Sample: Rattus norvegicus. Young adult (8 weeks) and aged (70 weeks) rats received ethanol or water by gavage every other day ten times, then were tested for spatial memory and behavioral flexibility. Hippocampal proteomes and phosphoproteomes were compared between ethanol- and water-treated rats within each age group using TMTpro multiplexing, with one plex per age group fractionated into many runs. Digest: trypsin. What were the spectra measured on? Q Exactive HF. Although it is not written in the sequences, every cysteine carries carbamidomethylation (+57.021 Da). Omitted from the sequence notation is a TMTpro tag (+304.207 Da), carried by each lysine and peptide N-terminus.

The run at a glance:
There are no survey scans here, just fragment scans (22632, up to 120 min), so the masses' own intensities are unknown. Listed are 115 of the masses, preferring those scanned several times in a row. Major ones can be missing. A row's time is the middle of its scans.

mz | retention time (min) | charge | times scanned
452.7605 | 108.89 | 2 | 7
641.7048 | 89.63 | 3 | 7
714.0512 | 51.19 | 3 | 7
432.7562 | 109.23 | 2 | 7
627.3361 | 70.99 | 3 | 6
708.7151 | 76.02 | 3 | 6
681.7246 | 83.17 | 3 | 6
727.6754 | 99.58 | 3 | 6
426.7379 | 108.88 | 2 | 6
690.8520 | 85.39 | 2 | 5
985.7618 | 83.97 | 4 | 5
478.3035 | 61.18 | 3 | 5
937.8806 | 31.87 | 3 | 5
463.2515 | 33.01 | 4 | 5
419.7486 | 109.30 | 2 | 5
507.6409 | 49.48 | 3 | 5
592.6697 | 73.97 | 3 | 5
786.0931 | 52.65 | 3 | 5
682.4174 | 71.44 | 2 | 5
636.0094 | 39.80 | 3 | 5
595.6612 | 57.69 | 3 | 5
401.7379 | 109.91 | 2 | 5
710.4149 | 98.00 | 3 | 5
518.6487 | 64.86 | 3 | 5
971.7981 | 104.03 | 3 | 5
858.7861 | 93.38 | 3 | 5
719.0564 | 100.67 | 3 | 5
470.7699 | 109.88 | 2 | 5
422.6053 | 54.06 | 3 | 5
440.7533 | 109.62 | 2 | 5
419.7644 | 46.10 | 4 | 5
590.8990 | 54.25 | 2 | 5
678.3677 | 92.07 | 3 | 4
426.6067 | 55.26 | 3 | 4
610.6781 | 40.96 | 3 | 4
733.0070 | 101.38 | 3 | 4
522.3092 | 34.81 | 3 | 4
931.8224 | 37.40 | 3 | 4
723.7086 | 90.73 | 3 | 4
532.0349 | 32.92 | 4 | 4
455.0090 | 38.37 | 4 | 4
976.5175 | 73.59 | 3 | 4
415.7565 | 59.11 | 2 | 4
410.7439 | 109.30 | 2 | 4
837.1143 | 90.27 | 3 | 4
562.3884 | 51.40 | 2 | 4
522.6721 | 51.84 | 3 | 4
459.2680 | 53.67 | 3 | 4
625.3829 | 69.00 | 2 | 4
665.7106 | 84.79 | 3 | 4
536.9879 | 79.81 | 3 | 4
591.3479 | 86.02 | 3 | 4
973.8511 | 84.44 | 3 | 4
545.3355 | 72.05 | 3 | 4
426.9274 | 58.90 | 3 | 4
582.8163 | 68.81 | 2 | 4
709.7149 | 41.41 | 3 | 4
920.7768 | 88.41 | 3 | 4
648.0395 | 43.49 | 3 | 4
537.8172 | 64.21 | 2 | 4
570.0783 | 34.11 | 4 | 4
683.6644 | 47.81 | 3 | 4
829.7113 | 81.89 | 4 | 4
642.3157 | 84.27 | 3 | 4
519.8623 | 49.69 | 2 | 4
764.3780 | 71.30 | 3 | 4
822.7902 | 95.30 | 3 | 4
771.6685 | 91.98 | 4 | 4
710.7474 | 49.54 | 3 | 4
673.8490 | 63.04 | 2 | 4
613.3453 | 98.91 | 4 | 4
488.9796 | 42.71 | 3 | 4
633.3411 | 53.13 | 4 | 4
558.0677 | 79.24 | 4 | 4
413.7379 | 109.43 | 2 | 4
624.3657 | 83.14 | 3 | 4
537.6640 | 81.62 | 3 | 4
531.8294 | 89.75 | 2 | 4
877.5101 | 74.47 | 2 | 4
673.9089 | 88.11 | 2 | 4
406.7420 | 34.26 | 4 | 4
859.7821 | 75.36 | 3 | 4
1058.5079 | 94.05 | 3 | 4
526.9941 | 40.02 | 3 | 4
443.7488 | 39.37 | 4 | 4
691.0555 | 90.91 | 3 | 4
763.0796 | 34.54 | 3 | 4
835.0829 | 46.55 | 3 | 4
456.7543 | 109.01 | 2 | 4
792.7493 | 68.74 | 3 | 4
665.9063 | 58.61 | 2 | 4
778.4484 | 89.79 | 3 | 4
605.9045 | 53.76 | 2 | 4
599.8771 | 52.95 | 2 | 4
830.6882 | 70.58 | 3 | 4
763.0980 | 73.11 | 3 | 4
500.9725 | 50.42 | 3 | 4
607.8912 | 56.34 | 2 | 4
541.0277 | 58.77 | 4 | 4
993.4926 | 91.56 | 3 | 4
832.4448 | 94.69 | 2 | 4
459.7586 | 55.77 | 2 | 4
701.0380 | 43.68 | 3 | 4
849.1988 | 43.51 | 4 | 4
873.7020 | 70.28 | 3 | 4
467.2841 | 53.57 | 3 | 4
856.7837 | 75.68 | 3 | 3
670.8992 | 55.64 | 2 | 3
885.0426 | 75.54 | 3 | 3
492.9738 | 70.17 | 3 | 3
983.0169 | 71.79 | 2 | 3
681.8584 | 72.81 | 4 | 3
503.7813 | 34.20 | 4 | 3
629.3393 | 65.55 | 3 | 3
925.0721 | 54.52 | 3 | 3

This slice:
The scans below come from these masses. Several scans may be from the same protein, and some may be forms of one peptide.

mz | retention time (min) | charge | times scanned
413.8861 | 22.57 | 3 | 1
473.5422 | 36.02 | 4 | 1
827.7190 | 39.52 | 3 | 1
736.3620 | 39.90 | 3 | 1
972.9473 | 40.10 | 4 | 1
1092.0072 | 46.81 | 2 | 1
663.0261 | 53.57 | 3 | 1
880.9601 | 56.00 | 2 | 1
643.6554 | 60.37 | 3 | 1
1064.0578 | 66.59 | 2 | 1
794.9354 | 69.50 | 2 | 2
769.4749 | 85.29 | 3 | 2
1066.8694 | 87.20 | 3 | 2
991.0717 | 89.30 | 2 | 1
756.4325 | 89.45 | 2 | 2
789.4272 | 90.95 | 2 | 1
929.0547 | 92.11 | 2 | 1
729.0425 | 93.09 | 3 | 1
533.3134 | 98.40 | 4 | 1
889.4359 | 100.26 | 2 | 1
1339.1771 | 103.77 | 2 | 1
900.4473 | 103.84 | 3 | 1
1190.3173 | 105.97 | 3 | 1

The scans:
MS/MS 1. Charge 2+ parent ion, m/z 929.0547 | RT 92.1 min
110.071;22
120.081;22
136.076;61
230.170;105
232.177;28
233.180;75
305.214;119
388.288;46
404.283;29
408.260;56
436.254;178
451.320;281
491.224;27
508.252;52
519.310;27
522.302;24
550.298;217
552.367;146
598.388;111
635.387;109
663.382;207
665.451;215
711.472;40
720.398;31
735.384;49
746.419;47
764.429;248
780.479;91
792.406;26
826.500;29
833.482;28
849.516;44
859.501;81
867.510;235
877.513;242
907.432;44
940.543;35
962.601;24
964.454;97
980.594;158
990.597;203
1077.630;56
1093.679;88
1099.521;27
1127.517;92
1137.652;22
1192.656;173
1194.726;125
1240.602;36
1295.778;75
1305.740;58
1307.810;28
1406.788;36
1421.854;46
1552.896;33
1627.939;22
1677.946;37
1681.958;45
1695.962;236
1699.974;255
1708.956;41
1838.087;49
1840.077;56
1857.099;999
Plausible peptides:
1) MNITLLSDLTK (confident, 99%)
From: Thioredoxin-dependent peroxide reductase, mitochondrial (Prdx3, Q9Z0V6)
Fragment assignments: 451.320 is y1, 552.367 is y2, 665.451 is y3, 780.479 is y4, 867.510 is y5, 980.594 is y6, 1093.679 is y7, 1194.726 is y8, 1307.810 is y9, 1421.854 is y10, 436.254 is b1, 550.298 is b2, 663.382 is b3, 764.429 is b4, 877.513 is b5, 990.597 is b6, 1077.630 is b7, 1192.656 is b8, 1305.740 is b9, 1406.788 is b10, 746.419 is b4-H2O, 859.501 is b5-H2O, 408.260 is a1, 522.302 is a2, 635.387 is a3, 849.516 is a5, 962.601 is a6, 1857.099 is parent, 305.214 is intact tag

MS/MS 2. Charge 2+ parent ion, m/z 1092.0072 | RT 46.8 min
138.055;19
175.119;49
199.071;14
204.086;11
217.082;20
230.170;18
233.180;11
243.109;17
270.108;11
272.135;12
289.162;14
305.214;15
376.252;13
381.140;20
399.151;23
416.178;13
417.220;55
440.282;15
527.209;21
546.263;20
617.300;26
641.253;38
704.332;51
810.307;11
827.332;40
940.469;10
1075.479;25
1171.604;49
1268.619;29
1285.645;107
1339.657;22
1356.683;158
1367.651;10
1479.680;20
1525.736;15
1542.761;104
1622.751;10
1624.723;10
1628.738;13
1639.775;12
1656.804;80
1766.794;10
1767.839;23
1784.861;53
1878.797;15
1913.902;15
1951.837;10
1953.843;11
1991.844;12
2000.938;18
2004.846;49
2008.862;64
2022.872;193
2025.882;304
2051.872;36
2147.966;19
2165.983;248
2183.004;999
Plausible peptides:
1) QASEQN(-nh3)WANYSAEQNR (doubtful, 10%)
2) QASEQNWAN(-nh3)YSAEQNR (doubtful, 10%)
3) Q(-nh3)ASEQNWANYSAEQNR (doubtful, 5%)
4) QASEQ(-nh3)NWANYSAEQNR (doubtful, 5%)
The site of the modification is ambiguous.
From: Gap junction alpha-1 protein (Gja1, P08050), if the peptide is right
Fragment assignments for the first candidate: 175.119 is y1, 289.162 is y2, 417.220 is y3, 546.263 is y4, 617.300 is y5, 704.332 is y6, 1479.680 is b10, 1766.794 is b13, 272.135 is y2-NH3, 2183.004 is parent, 305.214 is intact tag

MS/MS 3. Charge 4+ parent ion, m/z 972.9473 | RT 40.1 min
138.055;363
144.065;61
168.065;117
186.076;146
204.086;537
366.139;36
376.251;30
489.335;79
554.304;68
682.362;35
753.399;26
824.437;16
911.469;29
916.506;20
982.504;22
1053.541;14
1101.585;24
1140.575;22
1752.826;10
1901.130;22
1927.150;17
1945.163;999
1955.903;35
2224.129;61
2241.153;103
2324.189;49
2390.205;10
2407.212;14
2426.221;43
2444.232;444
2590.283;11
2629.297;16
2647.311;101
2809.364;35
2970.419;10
Plausible peptides:
1) ALPGGTDN(HexNAc5Hex3Fuc1)ASAASAAGAPGPQR (fairly confident, 90%)
From: Neuronal pentraxin receptor (Nptxr, O35764)
Fragment assignments: 554.304 is y5, 682.362 is y7, 753.399 is y8, 824.437 is y9, 911.469 is y10, 982.504 is y11, 1053.541 is y12, 1140.575 is y13, 1752.826 is y20, 376.251 is b1, 489.335 is b2, 916.506 is b7, 1101.585 is b9, 138.055 is oxonium HexNAc fragment, 144.065 is oxonium HexNAc fragment, 168.065 is oxonium HexNAc-2H2O, 186.076 is oxonium HexNAc-H2O, 204.086 is oxonium HexNAc, 366.139 is oxonium HexHexNAc, 2241.153 is Y0, 2444.232 is Y1, 2590.283 is Y1+Fuc, 2647.311 is Y2, 2809.364 is Y3

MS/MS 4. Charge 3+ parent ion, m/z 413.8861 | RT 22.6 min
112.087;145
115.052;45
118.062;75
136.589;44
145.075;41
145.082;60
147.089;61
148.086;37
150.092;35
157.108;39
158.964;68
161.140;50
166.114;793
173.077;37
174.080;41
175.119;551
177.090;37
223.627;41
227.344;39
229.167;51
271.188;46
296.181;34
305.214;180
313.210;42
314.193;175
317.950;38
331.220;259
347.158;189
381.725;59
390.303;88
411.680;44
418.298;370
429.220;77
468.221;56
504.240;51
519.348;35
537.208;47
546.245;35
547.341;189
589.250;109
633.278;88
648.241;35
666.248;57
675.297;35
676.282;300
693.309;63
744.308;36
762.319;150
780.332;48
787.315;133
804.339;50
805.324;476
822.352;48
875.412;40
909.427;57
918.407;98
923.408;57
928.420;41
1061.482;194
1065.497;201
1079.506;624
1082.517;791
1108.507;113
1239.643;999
Plausible peptides:
1) LESCDRR (confident, 99%)
From: Cytochrome b-c1 complex subunit 6, mitochondrial (Uqcrh, Q5M9I5)
Fragment assignments: 175.119 is y1, 331.220 is y2, 166.114 is y2^2, 223.627 is y3^2, 693.309 is y5, 347.158 is y5^2, 822.352 is y6, 411.680 is y6^2, 418.298 is b1, 547.341 is b2, 909.427 is b5, 157.108 is y1-H2O, 313.210 is y2-H2O, 314.193 is y2-NH3, 429.220 is y3-NH3, 589.250 is y4-NH3, 675.297 is y5-H2O, 676.282 is y5-NH3, 804.339 is y6-H2O, 805.324 is y6-NH3, 390.303 is a1, 519.348 is a2, 1239.643 is parent, 112.087 is imm R-NH3, 305.214 is intact tag

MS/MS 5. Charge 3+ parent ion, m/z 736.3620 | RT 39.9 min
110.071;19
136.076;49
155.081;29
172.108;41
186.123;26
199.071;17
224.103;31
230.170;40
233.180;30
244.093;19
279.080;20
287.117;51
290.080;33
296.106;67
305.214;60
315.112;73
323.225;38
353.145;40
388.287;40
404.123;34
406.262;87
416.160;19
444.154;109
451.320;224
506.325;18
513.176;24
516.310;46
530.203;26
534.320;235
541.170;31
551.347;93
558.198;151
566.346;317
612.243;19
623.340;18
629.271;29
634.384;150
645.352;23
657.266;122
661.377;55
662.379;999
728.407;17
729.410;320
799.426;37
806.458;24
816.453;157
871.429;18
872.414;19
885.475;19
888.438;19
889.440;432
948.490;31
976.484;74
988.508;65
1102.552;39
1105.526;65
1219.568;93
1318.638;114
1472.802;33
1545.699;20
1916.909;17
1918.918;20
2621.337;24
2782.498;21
Plausible peptides:
1) TQQPGCENVCYDK (confident, 99%)
From: Gap junction alpha-1 protein (Gja1, P08050)
Fragment assignments: 451.320 is y1, 566.346 is y2, 729.410 is y3, 889.440 is y4, 988.508 is y5, 1102.552 is y6, 1545.699 is y10, 406.262 is b1, 534.320 is b2, 662.379 is b3, 816.453 is b5, 976.484 is b6, 1105.526 is b7, 1219.568 is b8, 1318.638 is b9, 871.429 is y4-H2O, 872.414 is y4-NH3, 516.310 is b2-H2O, 645.352 is b3-NH3, 799.426 is b5-NH3, 506.325 is a2, 634.384 is a3, 948.490 is a6, 155.081 is PG internal, 244.093 is EN internal, 290.080 is CE internal, 315.112 is PGC internal, 404.123 is CEN internal, 444.154 is PGCE internal, 558.198 is PGCEN internal, 657.266 is PGCENV internal, 136.076 is imm Y, 305.214 is intact tag

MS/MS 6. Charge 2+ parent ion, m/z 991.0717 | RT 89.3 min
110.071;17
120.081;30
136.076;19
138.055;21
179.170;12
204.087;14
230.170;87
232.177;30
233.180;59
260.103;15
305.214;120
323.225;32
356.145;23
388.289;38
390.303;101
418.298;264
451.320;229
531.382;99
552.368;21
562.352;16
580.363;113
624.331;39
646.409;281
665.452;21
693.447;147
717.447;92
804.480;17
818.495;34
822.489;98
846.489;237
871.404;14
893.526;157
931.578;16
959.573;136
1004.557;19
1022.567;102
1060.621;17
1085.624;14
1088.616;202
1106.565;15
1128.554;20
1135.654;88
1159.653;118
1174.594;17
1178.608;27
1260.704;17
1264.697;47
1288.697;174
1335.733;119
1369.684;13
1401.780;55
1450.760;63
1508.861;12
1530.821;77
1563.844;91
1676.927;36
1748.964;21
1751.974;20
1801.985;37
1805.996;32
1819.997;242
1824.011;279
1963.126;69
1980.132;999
Plausible peptides:
1) ILDAELEAELEK (confident, 99%)
From: Charged multivesicular body protein 7 (Chmp7, D4A7H9)
Fragment assignments: 451.320 is y1, 580.363 is y2, 693.447 is y3, 822.489 is y4, 893.526 is y5, 1022.567 is y6, 1135.654 is y7, 1264.697 is y8, 1335.733 is y9, 1450.760 is y10, 1563.844 is y11, 418.298 is b1, 531.382 is b2, 646.409 is b3, 717.447 is b4, 846.489 is b5, 959.573 is b6, 1088.616 is b7, 1159.653 is b8, 1288.697 is b9, 1401.780 is b10, 1530.821 is b11, 562.352 is y2-H2O, 804.480 is y4-H2O, 1004.557 is y6-H2O, 390.303 is a1, 818.495 is a5, 931.578 is a6, 1060.621 is a7, 1260.704 is a9, 305.214 is intact tag

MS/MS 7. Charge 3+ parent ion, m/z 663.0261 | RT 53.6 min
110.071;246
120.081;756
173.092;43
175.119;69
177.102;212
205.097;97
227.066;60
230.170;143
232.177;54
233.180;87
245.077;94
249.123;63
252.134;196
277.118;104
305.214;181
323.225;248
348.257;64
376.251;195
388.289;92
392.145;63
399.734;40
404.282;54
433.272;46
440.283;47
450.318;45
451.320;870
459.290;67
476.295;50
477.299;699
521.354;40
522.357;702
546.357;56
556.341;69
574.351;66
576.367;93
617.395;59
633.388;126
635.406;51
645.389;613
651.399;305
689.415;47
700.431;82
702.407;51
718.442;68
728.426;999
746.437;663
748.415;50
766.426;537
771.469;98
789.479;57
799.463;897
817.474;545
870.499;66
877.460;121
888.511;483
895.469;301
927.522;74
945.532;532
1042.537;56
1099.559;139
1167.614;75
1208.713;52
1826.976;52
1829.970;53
Plausible peptides:
1) ATPATAAGFEDEAK (confident, 99%)
From: Sterol regulatory element-binding protein 2 (Srebf2, Q3T1I5)
Fragment assignments: 451.320 is y1, 522.357 is y2, 651.399 is y3, 766.426 is y4, 895.469 is y5, 1042.537 is y6, 1099.559 is y7, 376.251 is b1, 477.299 is b2, 574.351 is b3, 645.389 is b4, 746.437 is b5, 817.474 is b6, 888.511 is b7, 945.532 is b8, 633.388 is y3-H2O, 748.415 is y4-H2O, 877.460 is y5-H2O, 459.290 is b2-H2O, 556.341 is b3-H2O, 728.426 is b5-H2O, 799.463 is b6-H2O, 870.499 is b7-H2O, 927.522 is b8-H2O, 348.257 is a1, 546.357 is a3, 617.395 is a4, 718.442 is a5, 789.479 is a6, 173.092 is AT internal, 177.102 is GF-CO internal, 205.097 is GF internal, 227.066 is ED-H2O internal, 245.077 is ED internal, 249.123 is FE-CO internal, 277.118 is FE internal, 392.145 is FED internal, 120.081 is imm F, 305.214 is intact tag

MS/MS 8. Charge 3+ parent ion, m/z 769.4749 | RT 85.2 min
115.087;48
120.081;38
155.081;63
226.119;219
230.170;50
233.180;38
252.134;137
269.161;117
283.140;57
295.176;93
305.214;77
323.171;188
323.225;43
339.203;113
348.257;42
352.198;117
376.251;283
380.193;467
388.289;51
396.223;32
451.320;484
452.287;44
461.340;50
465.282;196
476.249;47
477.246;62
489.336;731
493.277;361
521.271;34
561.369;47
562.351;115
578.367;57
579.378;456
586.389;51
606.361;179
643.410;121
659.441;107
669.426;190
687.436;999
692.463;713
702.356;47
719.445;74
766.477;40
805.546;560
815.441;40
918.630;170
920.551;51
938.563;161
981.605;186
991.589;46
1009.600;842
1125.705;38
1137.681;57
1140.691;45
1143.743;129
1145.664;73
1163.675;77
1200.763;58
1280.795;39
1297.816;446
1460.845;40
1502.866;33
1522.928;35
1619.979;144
Plausible peptides:
1) ALPTPPGAPGPQIILQK (confident, 99%)
From: WAS/WASL-interacting protein family member 3 (Wipf3, Q9Z0G8)
Fragment assignments: 451.320 is y1, 579.378 is y2, 692.463 is y3, 805.546 is y4, 918.630 is y5, 1143.743 is y7, 1200.763 is y8, 1297.816 is y9, 1522.928 is y12, 1619.979 is y13, 376.251 is b1, 489.336 is b2, 586.389 is b3, 687.436 is b4, 938.563 is b7, 1009.600 is b8, 1163.675 is b10, 561.369 is y2-H2O, 562.351 is y2-NH3, 1280.795 is y9-NH3, 669.426 is b4-H2O, 766.477 is b5-H2O, 920.551 is b7-H2O, 991.589 is b8-H2O, 1145.664 is b10-H2O, 348.257 is a1, 461.340 is a2, 659.441 is a4, 981.605 is a8, 155.081 is PG internal, 226.119 is PQ internal, 252.134 is PPG internal, 283.140 is GPQ internal, 323.171 is PPGA internal, 339.203 is PQI internal, 380.193 is PGPQ internal, 396.223 is GPQI internal, 452.287 is PQII internal, 477.246 is PPGAPG internal, 493.277 is PGPQI internal, 521.271 is PTPPGA internal, 606.361 is PGPQII internal, 305.214 is intact tag

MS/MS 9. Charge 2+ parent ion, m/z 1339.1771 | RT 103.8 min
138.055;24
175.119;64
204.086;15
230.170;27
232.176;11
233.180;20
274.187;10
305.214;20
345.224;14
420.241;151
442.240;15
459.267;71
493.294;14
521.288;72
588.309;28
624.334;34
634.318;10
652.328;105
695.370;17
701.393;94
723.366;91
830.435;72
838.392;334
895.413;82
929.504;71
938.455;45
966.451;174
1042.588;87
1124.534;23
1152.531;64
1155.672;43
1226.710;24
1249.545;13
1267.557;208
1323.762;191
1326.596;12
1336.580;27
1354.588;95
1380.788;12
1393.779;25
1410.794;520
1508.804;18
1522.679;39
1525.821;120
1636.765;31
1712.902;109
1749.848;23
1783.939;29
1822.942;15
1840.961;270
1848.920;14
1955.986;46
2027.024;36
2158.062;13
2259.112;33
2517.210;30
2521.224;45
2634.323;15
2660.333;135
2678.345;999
Plausible peptides:
1) DTMADGAWDSPALLVELENAVR (confident, 99%)
From: Neuronal pentraxin receptor (Nptxr, O35764)
Fragment assignments: 175.119 is y1, 274.187 is y2, 345.224 is y3, 459.267 is y4, 588.309 is y5, 701.393 is y6, 830.435 is y7, 929.504 is y8, 1042.588 is y9, 1155.672 is y10, 1226.710 is y11, 1323.762 is y12, 1410.794 is y13, 1525.821 is y14, 420.241 is b1, 521.288 is b2, 652.328 is b3, 723.366 is b4, 838.392 is b5, 895.413 is b6, 966.451 is b7, 1152.531 is b8, 1267.557 is b9, 1354.588 is b10, 1522.679 is b12, 442.240 is y4-NH3, 1393.779 is y13-NH3, 1508.804 is y14-NH3, 1822.942 is y17-NH3, 634.318 is b3-H2O, 1249.545 is b9-H2O, 1336.580 is b10-H2O, 493.294 is a2, 624.334 is a3, 695.370 is a4, 938.455 is a7, 1124.534 is a8, 1326.596 is a10, 305.214 is intact tag

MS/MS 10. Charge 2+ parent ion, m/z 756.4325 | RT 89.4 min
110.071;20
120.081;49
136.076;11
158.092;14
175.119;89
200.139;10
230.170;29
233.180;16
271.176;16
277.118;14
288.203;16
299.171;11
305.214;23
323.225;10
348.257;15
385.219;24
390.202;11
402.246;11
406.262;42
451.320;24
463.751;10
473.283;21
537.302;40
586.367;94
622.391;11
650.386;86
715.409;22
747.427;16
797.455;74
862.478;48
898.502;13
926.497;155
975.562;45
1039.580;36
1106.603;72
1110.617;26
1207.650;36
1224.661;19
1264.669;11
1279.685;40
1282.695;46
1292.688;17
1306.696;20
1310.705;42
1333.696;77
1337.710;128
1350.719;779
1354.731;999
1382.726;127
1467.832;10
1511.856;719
Plausible peptides:
1) TMLFEIANLR (confident, 99%)
From: Vesicle amine transport 1-like (Vat1l, M0R3N4)
Fragment assignments: 175.119 is y1, 288.203 is y2, 402.246 is y3, 473.283 is y4, 586.367 is y5, 715.409 is y6, 862.478 is y7, 975.562 is y8, 1106.603 is y9, 406.262 is b1, 537.302 is b2, 650.386 is b3, 797.455 is b4, 926.497 is b5, 1039.580 is b6, 1110.617 is b7, 1224.661 is b8, 158.092 is y1-NH3, 271.176 is y2-NH3, 385.219 is y3-NH3, 622.391 is a3, 898.502 is a5, 747.427 is parent-H2O^2, 1511.856 is parent, 299.171 is IAN internal, 390.202 is LFE internal, 120.081 is imm F, 305.214 is intact tag

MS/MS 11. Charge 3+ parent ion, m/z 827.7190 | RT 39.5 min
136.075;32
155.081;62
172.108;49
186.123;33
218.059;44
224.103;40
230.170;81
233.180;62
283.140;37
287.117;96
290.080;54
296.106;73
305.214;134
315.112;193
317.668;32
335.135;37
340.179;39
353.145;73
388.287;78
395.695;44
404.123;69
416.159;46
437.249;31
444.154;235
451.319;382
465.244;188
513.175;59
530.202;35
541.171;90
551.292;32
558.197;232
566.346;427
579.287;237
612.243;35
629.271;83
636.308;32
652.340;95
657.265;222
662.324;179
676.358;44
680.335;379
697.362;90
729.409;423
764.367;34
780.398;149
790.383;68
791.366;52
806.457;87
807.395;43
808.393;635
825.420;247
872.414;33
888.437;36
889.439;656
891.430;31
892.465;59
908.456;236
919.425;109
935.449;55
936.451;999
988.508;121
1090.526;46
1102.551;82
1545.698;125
Relative to scan 5, the neutral mass is about 274.07 Da heavier. Shared peaks include that scan's y1, y2, y3, y4, y5, y6 and y10. Shifted by that mass: scan 5's b1 to 680.335 (b3 here), b2 to 808.393 (b4 here), b3 to 936.451 (b5 here), b5 to 1090.526 (b7 here).
Plausible peptides:
1) CNTQQPGCENVCYDK (confident, 99%)
From: Gap junction alpha-1 protein (Gja1, P08050)
Fragment assignments: 451.319 is y1, 566.346 is y2, 729.409 is y3, 889.439 is y4, 988.508 is y5, 1102.551 is y6, 1545.698 is y10, 465.244 is b1, 579.287 is b2, 680.335 is b3, 808.393 is b4, 936.451 is b5, 1090.526 is b7, 872.414 is y4-NH3, 662.324 is b3-H2O, 790.383 is b4-H2O, 791.366 is b4-NH3, 919.425 is b5-NH3, 437.249 is a1, 551.292 is a2, 652.340 is a3, 780.398 is a4, 908.456 is a5, 155.081 is PG internal, 218.059 is GC internal, 283.140 is QPG internal, 290.080 is CE internal, 315.112 is PGC internal, 404.123 is CEN internal, 444.154 is PGCE internal, 558.197 is PGCEN internal, 657.265 is PGCENV internal, 136.075 is imm Y, 305.214 is intact tag

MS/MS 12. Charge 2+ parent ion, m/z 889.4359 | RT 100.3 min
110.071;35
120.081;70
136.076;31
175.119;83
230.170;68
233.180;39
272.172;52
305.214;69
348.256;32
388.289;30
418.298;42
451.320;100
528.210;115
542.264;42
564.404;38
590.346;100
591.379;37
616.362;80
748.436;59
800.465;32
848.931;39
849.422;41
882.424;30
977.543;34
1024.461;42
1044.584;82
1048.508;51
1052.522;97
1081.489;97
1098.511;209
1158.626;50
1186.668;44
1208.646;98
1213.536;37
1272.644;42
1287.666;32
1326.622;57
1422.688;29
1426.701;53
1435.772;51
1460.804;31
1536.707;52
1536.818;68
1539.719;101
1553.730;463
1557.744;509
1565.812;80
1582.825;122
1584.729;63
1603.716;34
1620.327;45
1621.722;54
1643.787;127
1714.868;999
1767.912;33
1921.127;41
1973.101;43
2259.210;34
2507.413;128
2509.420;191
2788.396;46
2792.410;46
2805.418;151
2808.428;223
Plausible peptides:
1) M(ox)LDQTLLDLNEM, carrying a sodium ion in place of a proton (+21.982 Da) at an undetermined site (tentative, 40%)
From: Tropomyosin alpha-3 chain (Tpm3, Q63610), if the peptide is right
Fragment assignments: 528.210 is y4, 1098.511 is y9, 1213.536 is y10, 1326.622 is y11, 1081.489 is y9-NH3, 616.362 is b3-CH4SO, 1186.668 is b8-CH4SO, 305.214 is intact tag

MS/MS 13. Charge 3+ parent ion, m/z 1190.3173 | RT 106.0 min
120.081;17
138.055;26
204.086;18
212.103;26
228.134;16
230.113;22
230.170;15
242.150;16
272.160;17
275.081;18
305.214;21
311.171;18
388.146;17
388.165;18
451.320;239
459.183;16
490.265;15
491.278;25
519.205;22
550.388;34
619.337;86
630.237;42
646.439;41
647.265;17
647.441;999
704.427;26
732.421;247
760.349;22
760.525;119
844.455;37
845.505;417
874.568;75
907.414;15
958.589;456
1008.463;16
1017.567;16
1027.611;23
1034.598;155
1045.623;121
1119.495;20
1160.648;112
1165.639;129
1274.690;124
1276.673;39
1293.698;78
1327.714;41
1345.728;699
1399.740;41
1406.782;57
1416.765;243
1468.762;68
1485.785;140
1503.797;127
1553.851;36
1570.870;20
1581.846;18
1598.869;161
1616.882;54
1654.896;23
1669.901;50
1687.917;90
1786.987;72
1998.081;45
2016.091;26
Plausible peptides:
1) GEQILLSDNAASLAVQTFLQMCNLPVK (confident, 99%)
From: Metaxin 2 (Mtx2, A0A8I5ZX94)
Fragment assignments: 451.320 is y1, 550.388 is y2, 647.441 is y3, 760.525 is y4, 874.568 is y5, 1034.598 is y6, 1165.639 is y7, 1293.698 is y8, 1406.782 is y9, 1553.851 is y10, 1654.896 is y11, 491.278 is b2, 619.337 is b3, 732.421 is b4, 845.505 is b5, 958.589 is b6, 1045.623 is b7, 1160.648 is b8, 1274.690 is b9, 1345.728 is b10, 1416.765 is b11, 1503.797 is b12, 1616.882 is b13, 1687.917 is b14, 1786.987 is b15, 2016.091 is b17, 1017.567 is y6-NH3, 1276.673 is y8-NH3, 1027.611 is b7-H2O, 1327.714 is b10-H2O, 1399.740 is b11-NH3, 1485.785 is b12-H2O, 1598.869 is b13-H2O, 1669.901 is b14-H2O, 1998.081 is b17-H2O, 704.427 is a4, 212.103 is QT-H2O internal, 228.134 is VQ internal, 230.113 is QT internal, 242.150 is QI internal, 272.160 is ASL internal, 275.081 is CN internal, 388.146 is SDNA internal, 388.165 is CNL internal, 490.265 is QTFL internal, 519.205 is MCNL internal, 120.081 is imm F, 305.214 is intact tag

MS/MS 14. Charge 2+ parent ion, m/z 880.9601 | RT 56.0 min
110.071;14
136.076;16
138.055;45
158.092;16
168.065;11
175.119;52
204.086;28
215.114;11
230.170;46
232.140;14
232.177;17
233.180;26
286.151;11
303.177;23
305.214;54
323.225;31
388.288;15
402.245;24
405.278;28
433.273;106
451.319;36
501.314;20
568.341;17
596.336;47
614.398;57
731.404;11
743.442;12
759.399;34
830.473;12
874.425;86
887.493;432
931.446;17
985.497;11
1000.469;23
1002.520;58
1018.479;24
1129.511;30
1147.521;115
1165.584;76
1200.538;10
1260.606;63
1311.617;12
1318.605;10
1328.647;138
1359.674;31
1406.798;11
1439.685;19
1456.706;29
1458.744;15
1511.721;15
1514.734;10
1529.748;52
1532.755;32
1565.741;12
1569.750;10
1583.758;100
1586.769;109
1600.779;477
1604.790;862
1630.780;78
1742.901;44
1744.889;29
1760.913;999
Plausible peptides:
1) QYYDGSEIVVAGR (confident, 99%)
From: Inter-alpha-trypsin inhibitor heavy chain H1 (Itih1, B2RYM3)
Fragment assignments: 175.119 is y1, 232.140 is y2, 303.177 is y3, 402.245 is y4, 501.314 is y5, 614.398 is y6, 743.442 is y7, 830.473 is y8, 887.493 is y9, 1002.520 is y10, 1165.584 is y11, 1328.647 is y12, 433.273 is b1, 596.336 is b2, 759.399 is b3, 874.425 is b4, 931.446 is b5, 1018.479 is b6, 1147.521 is b7, 1260.606 is b8, 1359.674 is b9, 1458.744 is b10, 158.092 is y1-NH3, 215.114 is y2-NH3, 286.151 is y3-NH3, 985.497 is y10-NH3, 1311.617 is y12-NH3, 1000.469 is b6-H2O, 1129.511 is b7-H2O, 405.278 is a1, 568.341 is a2, 731.404 is a3, 1760.913 is parent, 136.076 is imm Y, 305.214 is intact tag

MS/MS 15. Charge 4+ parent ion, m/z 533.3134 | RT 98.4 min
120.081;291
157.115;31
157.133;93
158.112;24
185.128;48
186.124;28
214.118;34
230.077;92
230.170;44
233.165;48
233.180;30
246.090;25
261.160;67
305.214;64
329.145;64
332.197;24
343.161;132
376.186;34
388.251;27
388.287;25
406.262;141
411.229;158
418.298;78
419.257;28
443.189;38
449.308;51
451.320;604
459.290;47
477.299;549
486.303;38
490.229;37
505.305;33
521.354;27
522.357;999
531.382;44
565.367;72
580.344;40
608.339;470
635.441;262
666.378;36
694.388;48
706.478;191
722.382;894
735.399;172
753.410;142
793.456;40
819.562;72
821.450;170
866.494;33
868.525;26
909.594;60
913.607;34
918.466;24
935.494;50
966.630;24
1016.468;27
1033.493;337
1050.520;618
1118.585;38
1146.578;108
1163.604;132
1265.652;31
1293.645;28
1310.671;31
Plausible peptides:
1) TAMNVNDLFLAIAK via the M+1 peak (confident, 99%)
From: small monomeric GTPase (Rab5b, F7F3T1)
Fragment assignments: 451.320 is y1, 522.357 is y2, 635.441 is y3, 706.478 is y4, 819.562 is y5, 966.630 is y6, 406.262 is b1, 477.299 is b2, 608.339 is b3, 722.382 is b4, 821.450 is b5, 935.494 is b6, 1050.520 is b7, 1163.604 is b8, 1310.671 is b9, 459.290 is b2-H2O, 918.466 is b6-NH3, 1033.493 is b7-NH3, 1146.578 is b8-NH3, 1293.645 is b9-NH3, 449.308 is a2, 580.344 is a3, 694.388 is a4, 793.456 is a5, 157.133 is LA-CO internal, 185.128 is LA internal, 186.124 is NV-CO internal, 214.118 is NV internal, 230.077 is ND internal, 233.165 is LF-CO internal, 246.090 is MN internal, 261.160 is LF internal, 329.145 is VND internal, 332.197 is FLA internal, 343.161 is NDL internal, 376.186 is DLF internal, 443.189 is NVND internal, 490.229 is NDLF internal, 120.081 is imm F, 305.214 is intact tag

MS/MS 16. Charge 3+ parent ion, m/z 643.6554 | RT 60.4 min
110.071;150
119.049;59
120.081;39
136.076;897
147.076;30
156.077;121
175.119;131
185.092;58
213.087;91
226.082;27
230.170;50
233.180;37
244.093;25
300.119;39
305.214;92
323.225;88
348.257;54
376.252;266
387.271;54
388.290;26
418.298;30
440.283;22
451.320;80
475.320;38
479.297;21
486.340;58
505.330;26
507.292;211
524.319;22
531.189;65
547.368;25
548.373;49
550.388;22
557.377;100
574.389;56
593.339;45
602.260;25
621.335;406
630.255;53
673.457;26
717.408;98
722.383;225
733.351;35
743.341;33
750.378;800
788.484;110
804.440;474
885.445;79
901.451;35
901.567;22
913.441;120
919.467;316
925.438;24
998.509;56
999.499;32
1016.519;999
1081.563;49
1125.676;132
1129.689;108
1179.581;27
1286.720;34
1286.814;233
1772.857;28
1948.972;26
Plausible peptides:
1) AMNEYPDSCAVLVR (confident, 99%)
From: Methylthioribulose-1-phosphate dehydratase (Apip, D3ZUI1)
Fragment assignments: 175.119 is y1, 387.271 is y3, 486.340 is y4, 557.377 is y5, 717.408 is y6, 804.440 is y7, 919.467 is y8, 1016.519 is y9, 1179.581 is y10, 376.252 is b1, 507.292 is b2, 621.335 is b3, 750.378 is b4, 913.441 is b5, 901.451 is y8-H2O, 998.509 is y9-H2O, 999.499 is y9-NH3, 733.351 is b4-NH3, 348.257 is a1, 479.297 is a2, 593.339 is a3, 722.383 is a4, 885.445 is a5, 185.092 is PD-CO internal, 213.087 is PD internal, 226.082 is NE-H2O internal, 244.093 is NE internal, 300.119 is PDS internal, 531.189 is PDSCA internal, 630.255 is PDSCAV internal, 136.076 is imm Y, 305.214 is intact tag

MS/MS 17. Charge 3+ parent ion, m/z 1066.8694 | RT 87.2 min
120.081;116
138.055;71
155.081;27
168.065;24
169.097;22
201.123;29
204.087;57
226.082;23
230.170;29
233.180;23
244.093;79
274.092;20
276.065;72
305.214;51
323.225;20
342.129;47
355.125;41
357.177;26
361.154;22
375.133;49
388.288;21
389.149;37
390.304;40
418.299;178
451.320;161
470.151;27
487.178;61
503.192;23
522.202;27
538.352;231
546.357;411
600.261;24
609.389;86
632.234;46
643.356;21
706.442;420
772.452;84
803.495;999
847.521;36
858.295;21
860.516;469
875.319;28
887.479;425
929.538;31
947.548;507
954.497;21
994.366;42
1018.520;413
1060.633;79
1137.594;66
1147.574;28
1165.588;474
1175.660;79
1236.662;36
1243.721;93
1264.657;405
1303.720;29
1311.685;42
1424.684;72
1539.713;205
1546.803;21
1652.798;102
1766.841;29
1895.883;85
Plausible peptides:
1) IQPEDMFVCDINEQDISGPPASK (confident, 99%)
From: Methylthioribulose-1-phosphate dehydratase (Apip, D3ZUI1)
Fragment assignments: 451.320 is y1, 538.352 is y2, 609.389 is y3, 706.442 is y4, 803.495 is y5, 860.516 is y6, 947.548 is y7, 1060.633 is y8, 1175.660 is y9, 1303.720 is y10, 1546.803 is y12, 418.299 is b1, 546.357 is b2, 772.452 is b4, 887.479 is b5, 1018.520 is b6, 1165.588 is b7, 1264.657 is b8, 1424.684 is b9, 1539.713 is b10, 1652.798 is b11, 1766.841 is b12, 1895.883 is b13, 929.538 is y7-H2O, 643.356 is y10-H2O^2, 1147.574 is b7-H2O, 390.304 is a1, 1137.594 is a7, 1236.662 is a8, 155.081 is GP internal, 169.097 is PA internal, 201.123 is IS internal, 226.082 is NE-H2O internal, 244.093 is NE internal, 276.065 is CD internal, 342.129 is PED internal, 357.177 is INE internal, 375.133 is VCD internal, 389.149 is CDI internal, 487.178 is NEQD internal, 503.192 is CDIN internal, 522.202 is FVCD internal, 120.081 is imm F, 305.214 is intact tag

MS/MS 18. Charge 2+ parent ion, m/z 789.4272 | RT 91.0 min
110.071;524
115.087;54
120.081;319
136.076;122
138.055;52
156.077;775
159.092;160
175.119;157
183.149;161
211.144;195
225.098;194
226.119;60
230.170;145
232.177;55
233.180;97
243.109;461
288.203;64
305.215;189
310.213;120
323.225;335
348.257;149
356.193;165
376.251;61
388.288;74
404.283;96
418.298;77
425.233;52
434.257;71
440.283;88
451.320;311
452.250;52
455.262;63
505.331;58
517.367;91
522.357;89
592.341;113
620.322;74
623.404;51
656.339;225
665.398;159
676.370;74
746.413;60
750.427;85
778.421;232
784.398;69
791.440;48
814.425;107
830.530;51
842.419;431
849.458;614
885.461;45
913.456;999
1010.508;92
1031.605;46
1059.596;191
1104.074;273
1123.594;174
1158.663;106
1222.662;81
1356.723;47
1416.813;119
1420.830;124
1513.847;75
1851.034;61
Plausible peptides:
1) M(ox)GFWAPLVLSH (confident, 99%)
From: Charged multivesicular body protein 7 (Chmp7, D4A7H9)
Fragment assignments: 156.077 is y1, 243.109 is y2, 356.193 is y3, 455.262 is y4, 665.398 is y6, 452.250 is b1, 656.339 is b3, 842.419 is b4, 913.456 is b5, 1010.508 is b6, 1123.594 is b7, 1222.662 is b8, 225.098 is y2-H2O, 592.341 is b3-CH4SO, 778.421 is b4-CH4SO, 849.458 is b5-CH4SO, 1059.596 is b7-CH4SO, 1158.663 is b8-CH4SO, 814.425 is a4, 885.461 is a5, 183.149 is PL-CO internal, 211.144 is PL internal, 310.213 is PLV internal, 110.071 is imm H, 120.081 is imm F, 159.092 is imm W, 305.215 is intact tag

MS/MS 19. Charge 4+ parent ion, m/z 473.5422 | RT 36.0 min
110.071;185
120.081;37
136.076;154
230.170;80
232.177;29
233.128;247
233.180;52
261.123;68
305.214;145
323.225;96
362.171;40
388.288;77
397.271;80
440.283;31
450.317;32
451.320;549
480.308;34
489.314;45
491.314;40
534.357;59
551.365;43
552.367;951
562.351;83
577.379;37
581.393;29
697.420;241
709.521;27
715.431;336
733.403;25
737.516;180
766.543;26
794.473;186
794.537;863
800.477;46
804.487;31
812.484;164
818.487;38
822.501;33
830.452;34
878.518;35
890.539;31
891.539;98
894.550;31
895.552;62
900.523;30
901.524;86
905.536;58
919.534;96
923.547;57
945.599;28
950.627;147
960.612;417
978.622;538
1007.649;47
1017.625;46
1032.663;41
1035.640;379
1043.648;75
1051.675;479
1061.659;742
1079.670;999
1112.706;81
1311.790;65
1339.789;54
Plausible peptides:
1) KGPSTPYTK (confident, 99%)
From: SWI/SNF related, matrix associated, actin dependent regulator of chromatin, subfamily c, member 2 (Smarcc2, D4A510)
Fragment assignments: 451.320 is y1, 552.367 is y2, 715.431 is y3, 812.484 is y4, 737.516 is b1, 794.537 is b2, 978.622 is b4, 1079.670 is b5, 1339.789 is b7, 534.357 is y2-H2O, 697.420 is y3-H2O, 794.473 is y4-H2O, 960.612 is b4-H2O, 1061.659 is b5-H2O, 709.521 is a1, 766.543 is a2, 950.627 is a4, 1051.675 is a5, 1311.790 is a7, 233.128 is PY-CO internal, 261.123 is PY internal, 362.171 is TPY internal, 136.076 is imm Y, 305.214 is intact tag

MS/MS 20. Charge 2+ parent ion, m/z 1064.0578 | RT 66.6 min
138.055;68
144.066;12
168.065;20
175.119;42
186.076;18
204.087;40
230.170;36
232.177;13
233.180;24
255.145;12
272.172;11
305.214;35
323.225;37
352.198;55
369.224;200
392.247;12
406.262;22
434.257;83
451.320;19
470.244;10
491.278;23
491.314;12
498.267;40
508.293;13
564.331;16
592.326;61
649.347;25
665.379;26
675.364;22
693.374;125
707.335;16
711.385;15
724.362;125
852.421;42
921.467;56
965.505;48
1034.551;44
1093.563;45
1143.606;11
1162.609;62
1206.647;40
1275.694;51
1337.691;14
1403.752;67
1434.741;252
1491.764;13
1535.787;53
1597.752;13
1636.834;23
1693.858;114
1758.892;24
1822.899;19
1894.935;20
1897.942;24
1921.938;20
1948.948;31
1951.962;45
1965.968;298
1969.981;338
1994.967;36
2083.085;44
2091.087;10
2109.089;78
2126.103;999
Plausible peptides:
1) EGTTPMLQLQPEEPPR (confident, 99%)
From: Laminin subunit alpha-5 (Lama5, F1MAN8)
Fragment assignments: 175.119 is y1, 272.172 is y2, 369.224 is y3, 498.267 is y4, 724.362 is y6, 852.421 is y7, 965.505 is y8, 1093.563 is y9, 1206.647 is y10, 1337.691 is y11, 1434.741 is y12, 1535.787 is y13, 1636.834 is y14, 1693.858 is y15, 434.257 is b1, 491.278 is b2, 592.326 is b3, 693.374 is b4, 921.467 is b6, 1034.551 is b7, 1162.609 is b8, 1275.694 is b9, 1403.752 is b10, 1758.892 is b13, 255.145 is y2-NH3, 352.198 is y3-NH3, 707.335 is y6-NH3, 675.364 is b4-H2O, 406.262 is a1, 564.331 is a3, 665.379 is a4, 470.244 is PMLQ internal, 711.385 is PMLQLQ internal, 305.214 is intact tag

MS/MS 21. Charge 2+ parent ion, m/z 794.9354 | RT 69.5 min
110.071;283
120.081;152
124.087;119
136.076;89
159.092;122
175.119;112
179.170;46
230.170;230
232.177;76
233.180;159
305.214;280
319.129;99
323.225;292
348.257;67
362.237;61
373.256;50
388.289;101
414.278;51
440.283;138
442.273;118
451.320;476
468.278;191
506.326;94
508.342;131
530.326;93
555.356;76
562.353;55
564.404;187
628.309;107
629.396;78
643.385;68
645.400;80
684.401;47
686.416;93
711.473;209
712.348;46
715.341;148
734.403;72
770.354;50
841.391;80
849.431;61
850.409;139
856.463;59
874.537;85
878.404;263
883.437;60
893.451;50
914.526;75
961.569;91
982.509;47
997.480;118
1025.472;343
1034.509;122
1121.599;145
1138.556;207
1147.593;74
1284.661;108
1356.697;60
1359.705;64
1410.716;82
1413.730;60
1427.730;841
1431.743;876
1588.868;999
Plausible peptides:
1) YCSYFLK (confident, 99%)
From: CCR4-NOT transcription complex, subunit 4 (Cnot4, A0ABZ3NNF0)
Fragment assignments: 451.320 is y1, 564.404 is y2, 711.473 is y3, 874.537 is y4, 961.569 is y5, 1121.599 is y6, 468.278 is b1, 628.309 is b2, 715.341 is b3, 878.404 is b4, 1025.472 is b5, 1138.556 is b6, 440.283 is a1, 850.409 is a4, 997.480 is a5, 1588.868 is parent, 120.081 is imm F, 136.076 is imm Y, 305.214 is intact tag

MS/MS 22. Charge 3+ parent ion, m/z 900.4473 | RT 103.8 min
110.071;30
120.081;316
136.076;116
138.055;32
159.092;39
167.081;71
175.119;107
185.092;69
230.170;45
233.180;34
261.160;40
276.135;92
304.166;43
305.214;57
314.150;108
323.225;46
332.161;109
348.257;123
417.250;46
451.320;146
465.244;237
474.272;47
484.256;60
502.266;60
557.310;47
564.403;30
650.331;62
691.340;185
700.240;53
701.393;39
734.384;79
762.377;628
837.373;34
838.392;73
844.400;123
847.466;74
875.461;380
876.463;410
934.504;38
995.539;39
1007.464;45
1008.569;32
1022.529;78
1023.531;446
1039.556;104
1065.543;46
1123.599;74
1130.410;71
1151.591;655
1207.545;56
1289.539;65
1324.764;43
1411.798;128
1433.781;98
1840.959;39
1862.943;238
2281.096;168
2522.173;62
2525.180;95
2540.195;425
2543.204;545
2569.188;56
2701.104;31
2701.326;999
Plausible peptides:
1) DTMADGAWDSPALLVELENAVR plus a sodium ion in place of a proton (+21.982 Da), site not determined (doubtful, 30%)
From: Neuronal pentraxin receptor (Nptxr, O35764), if the peptide is right
Fragment assignments: 175.119 is y1, 701.393 is y6, 838.392 is b5, 1289.539 is b9, 159.092 is imm W, 305.214 is intact tag

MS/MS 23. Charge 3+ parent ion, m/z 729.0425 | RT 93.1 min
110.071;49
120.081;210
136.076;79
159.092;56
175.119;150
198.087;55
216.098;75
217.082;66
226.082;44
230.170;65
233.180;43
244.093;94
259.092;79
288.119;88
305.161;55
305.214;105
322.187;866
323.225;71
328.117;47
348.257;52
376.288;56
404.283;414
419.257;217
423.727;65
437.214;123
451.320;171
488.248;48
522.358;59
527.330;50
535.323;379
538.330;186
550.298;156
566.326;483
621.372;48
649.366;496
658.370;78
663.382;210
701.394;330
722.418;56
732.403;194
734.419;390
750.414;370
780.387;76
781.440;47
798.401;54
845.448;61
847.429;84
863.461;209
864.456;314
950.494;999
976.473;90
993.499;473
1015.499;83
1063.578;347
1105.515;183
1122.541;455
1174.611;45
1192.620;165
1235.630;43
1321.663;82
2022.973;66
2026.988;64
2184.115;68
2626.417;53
Plausible peptides:
1) VMNTNEEISEAILDFR (confident, 99%)
From: Pirin (Pir, Q5M827)
Fragment assignments: 175.119 is y1, 322.187 is y2, 437.214 is y3, 550.298 is y4, 663.382 is y5, 734.419 is y6, 863.461 is y7, 950.494 is y8, 1063.578 is y9, 1192.620 is y10, 1321.663 is y11, 404.283 is b1, 535.323 is b2, 649.366 is b3, 750.414 is b4, 864.456 is b5, 993.499 is b6, 1122.541 is b7, 1235.630 is b8, 305.161 is y2-NH3, 845.448 is y7-H2O, 1174.611 is y10-H2O, 732.403 is b4-H2O, 847.429 is b5-NH3, 976.473 is b6-NH3, 1105.515 is b7-NH3, 376.288 is a1, 621.372 is a3, 722.418 is a4, 198.087 is NT-H2O internal, 216.098 is NT internal, 217.082 is SE internal, 226.082 is NE-H2O internal, 244.093 is NE internal, 259.092 is EE internal, 288.119 is SEA internal, 120.081 is imm F, 305.214 is intact tag

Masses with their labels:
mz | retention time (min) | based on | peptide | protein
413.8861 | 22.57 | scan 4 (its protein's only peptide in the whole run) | LESCDRR | Uqcrh (rests on one peptide)
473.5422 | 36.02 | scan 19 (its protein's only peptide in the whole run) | KGPSTPYTK | Smarcc2 (rests on one peptide)
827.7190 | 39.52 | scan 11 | CNTQQPGCENVCYDK | Gja1
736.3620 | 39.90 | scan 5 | TQQPGCENVCYDK | Gja1
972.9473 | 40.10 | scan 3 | ALPGGTDN(HexNAc5Hex3Fuc1)ASAASAAGAPGPQR | Nptxr
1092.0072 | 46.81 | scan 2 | QASEQN(-nh3)WANYSAEQNR (only a guess) | Gja1, if the peptide is right
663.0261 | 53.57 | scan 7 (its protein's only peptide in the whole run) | ATPATAAGFEDEAK | Srebf2 (rests on one peptide)
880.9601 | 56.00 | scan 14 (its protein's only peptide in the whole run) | QYYDGSEIVVAGR | Itih1 (rests on one peptide)
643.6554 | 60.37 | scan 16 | AMNEYPDSCAVLVR | Apip
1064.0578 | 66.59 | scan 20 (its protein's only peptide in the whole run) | EGTTPMLQLQPEEPPR | Lama5 (rests on one peptide)
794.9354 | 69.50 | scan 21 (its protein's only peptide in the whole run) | YCSYFLK | Cnot4 (rests on one peptide)
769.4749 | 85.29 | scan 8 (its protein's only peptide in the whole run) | ALPTPPGAPGPQIILQK | Wipf3 (rests on one peptide)
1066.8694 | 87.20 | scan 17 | IQPEDMFVCDINEQDISGPPASK | Apip
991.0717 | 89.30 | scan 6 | ILDAELEAELEK | Chmp7
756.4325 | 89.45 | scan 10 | TMLFEIANLR | Vat1l
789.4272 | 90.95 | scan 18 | M(ox)GFWAPLVLSH | Chmp7
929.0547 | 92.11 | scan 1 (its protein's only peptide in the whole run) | MNITLLSDLTK | Prdx3 (rests on one peptide)
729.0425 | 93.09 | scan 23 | VMNTNEEISEAILDFR | Pir
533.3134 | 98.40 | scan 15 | TAMNVNDLFLAIAK via the M+1 peak | Rab5b
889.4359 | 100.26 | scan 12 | M(ox)LDQTLLDLNEM with a sodium ion in place of a proton (+21.982 Da) (unlocalised) (only a guess) | Tpm3, if the peptide is right
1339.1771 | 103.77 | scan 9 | DTMADGAWDSPALLVELENAVR | Nptxr
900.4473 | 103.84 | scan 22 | DTMADGAWDSPALLVELENAVR, carrying a sodium ion in place of a proton (+21.982 Da) at an undetermined site (only a guess) | Nptxr, if the peptide is right
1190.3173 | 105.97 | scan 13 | GEQILLSDNAASLAVQTFLQMCNLPVK | Mtx2

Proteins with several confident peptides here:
- Scans 3 and 9: 2 peptides of Neuronal pentraxin receptor (Nptxr, O35764). These scans cover residues 35-56 and 172-193 of its 494 residues. Scan 22 may belong here too.
- Scans 5 and 11: 2 peptides of Gap junction alpha-1 protein (Gja1, P08050). These scans cover residues 54-68 of its 382 residues. Scan 2 may belong here too.
- Scans 6 and 18: 2 peptides of Charged multivesicular body protein 7 (Chmp7, D4A7H9). These scans cover residues 53-63 and 416-427 of its 450 residues.
- Scans 16 and 17: 2 peptides of Methylthioribulose-1-phosphate dehydratase (Apip, D3ZUI1). These scans cover residues 67-89 and 179-192 of its 241 residues.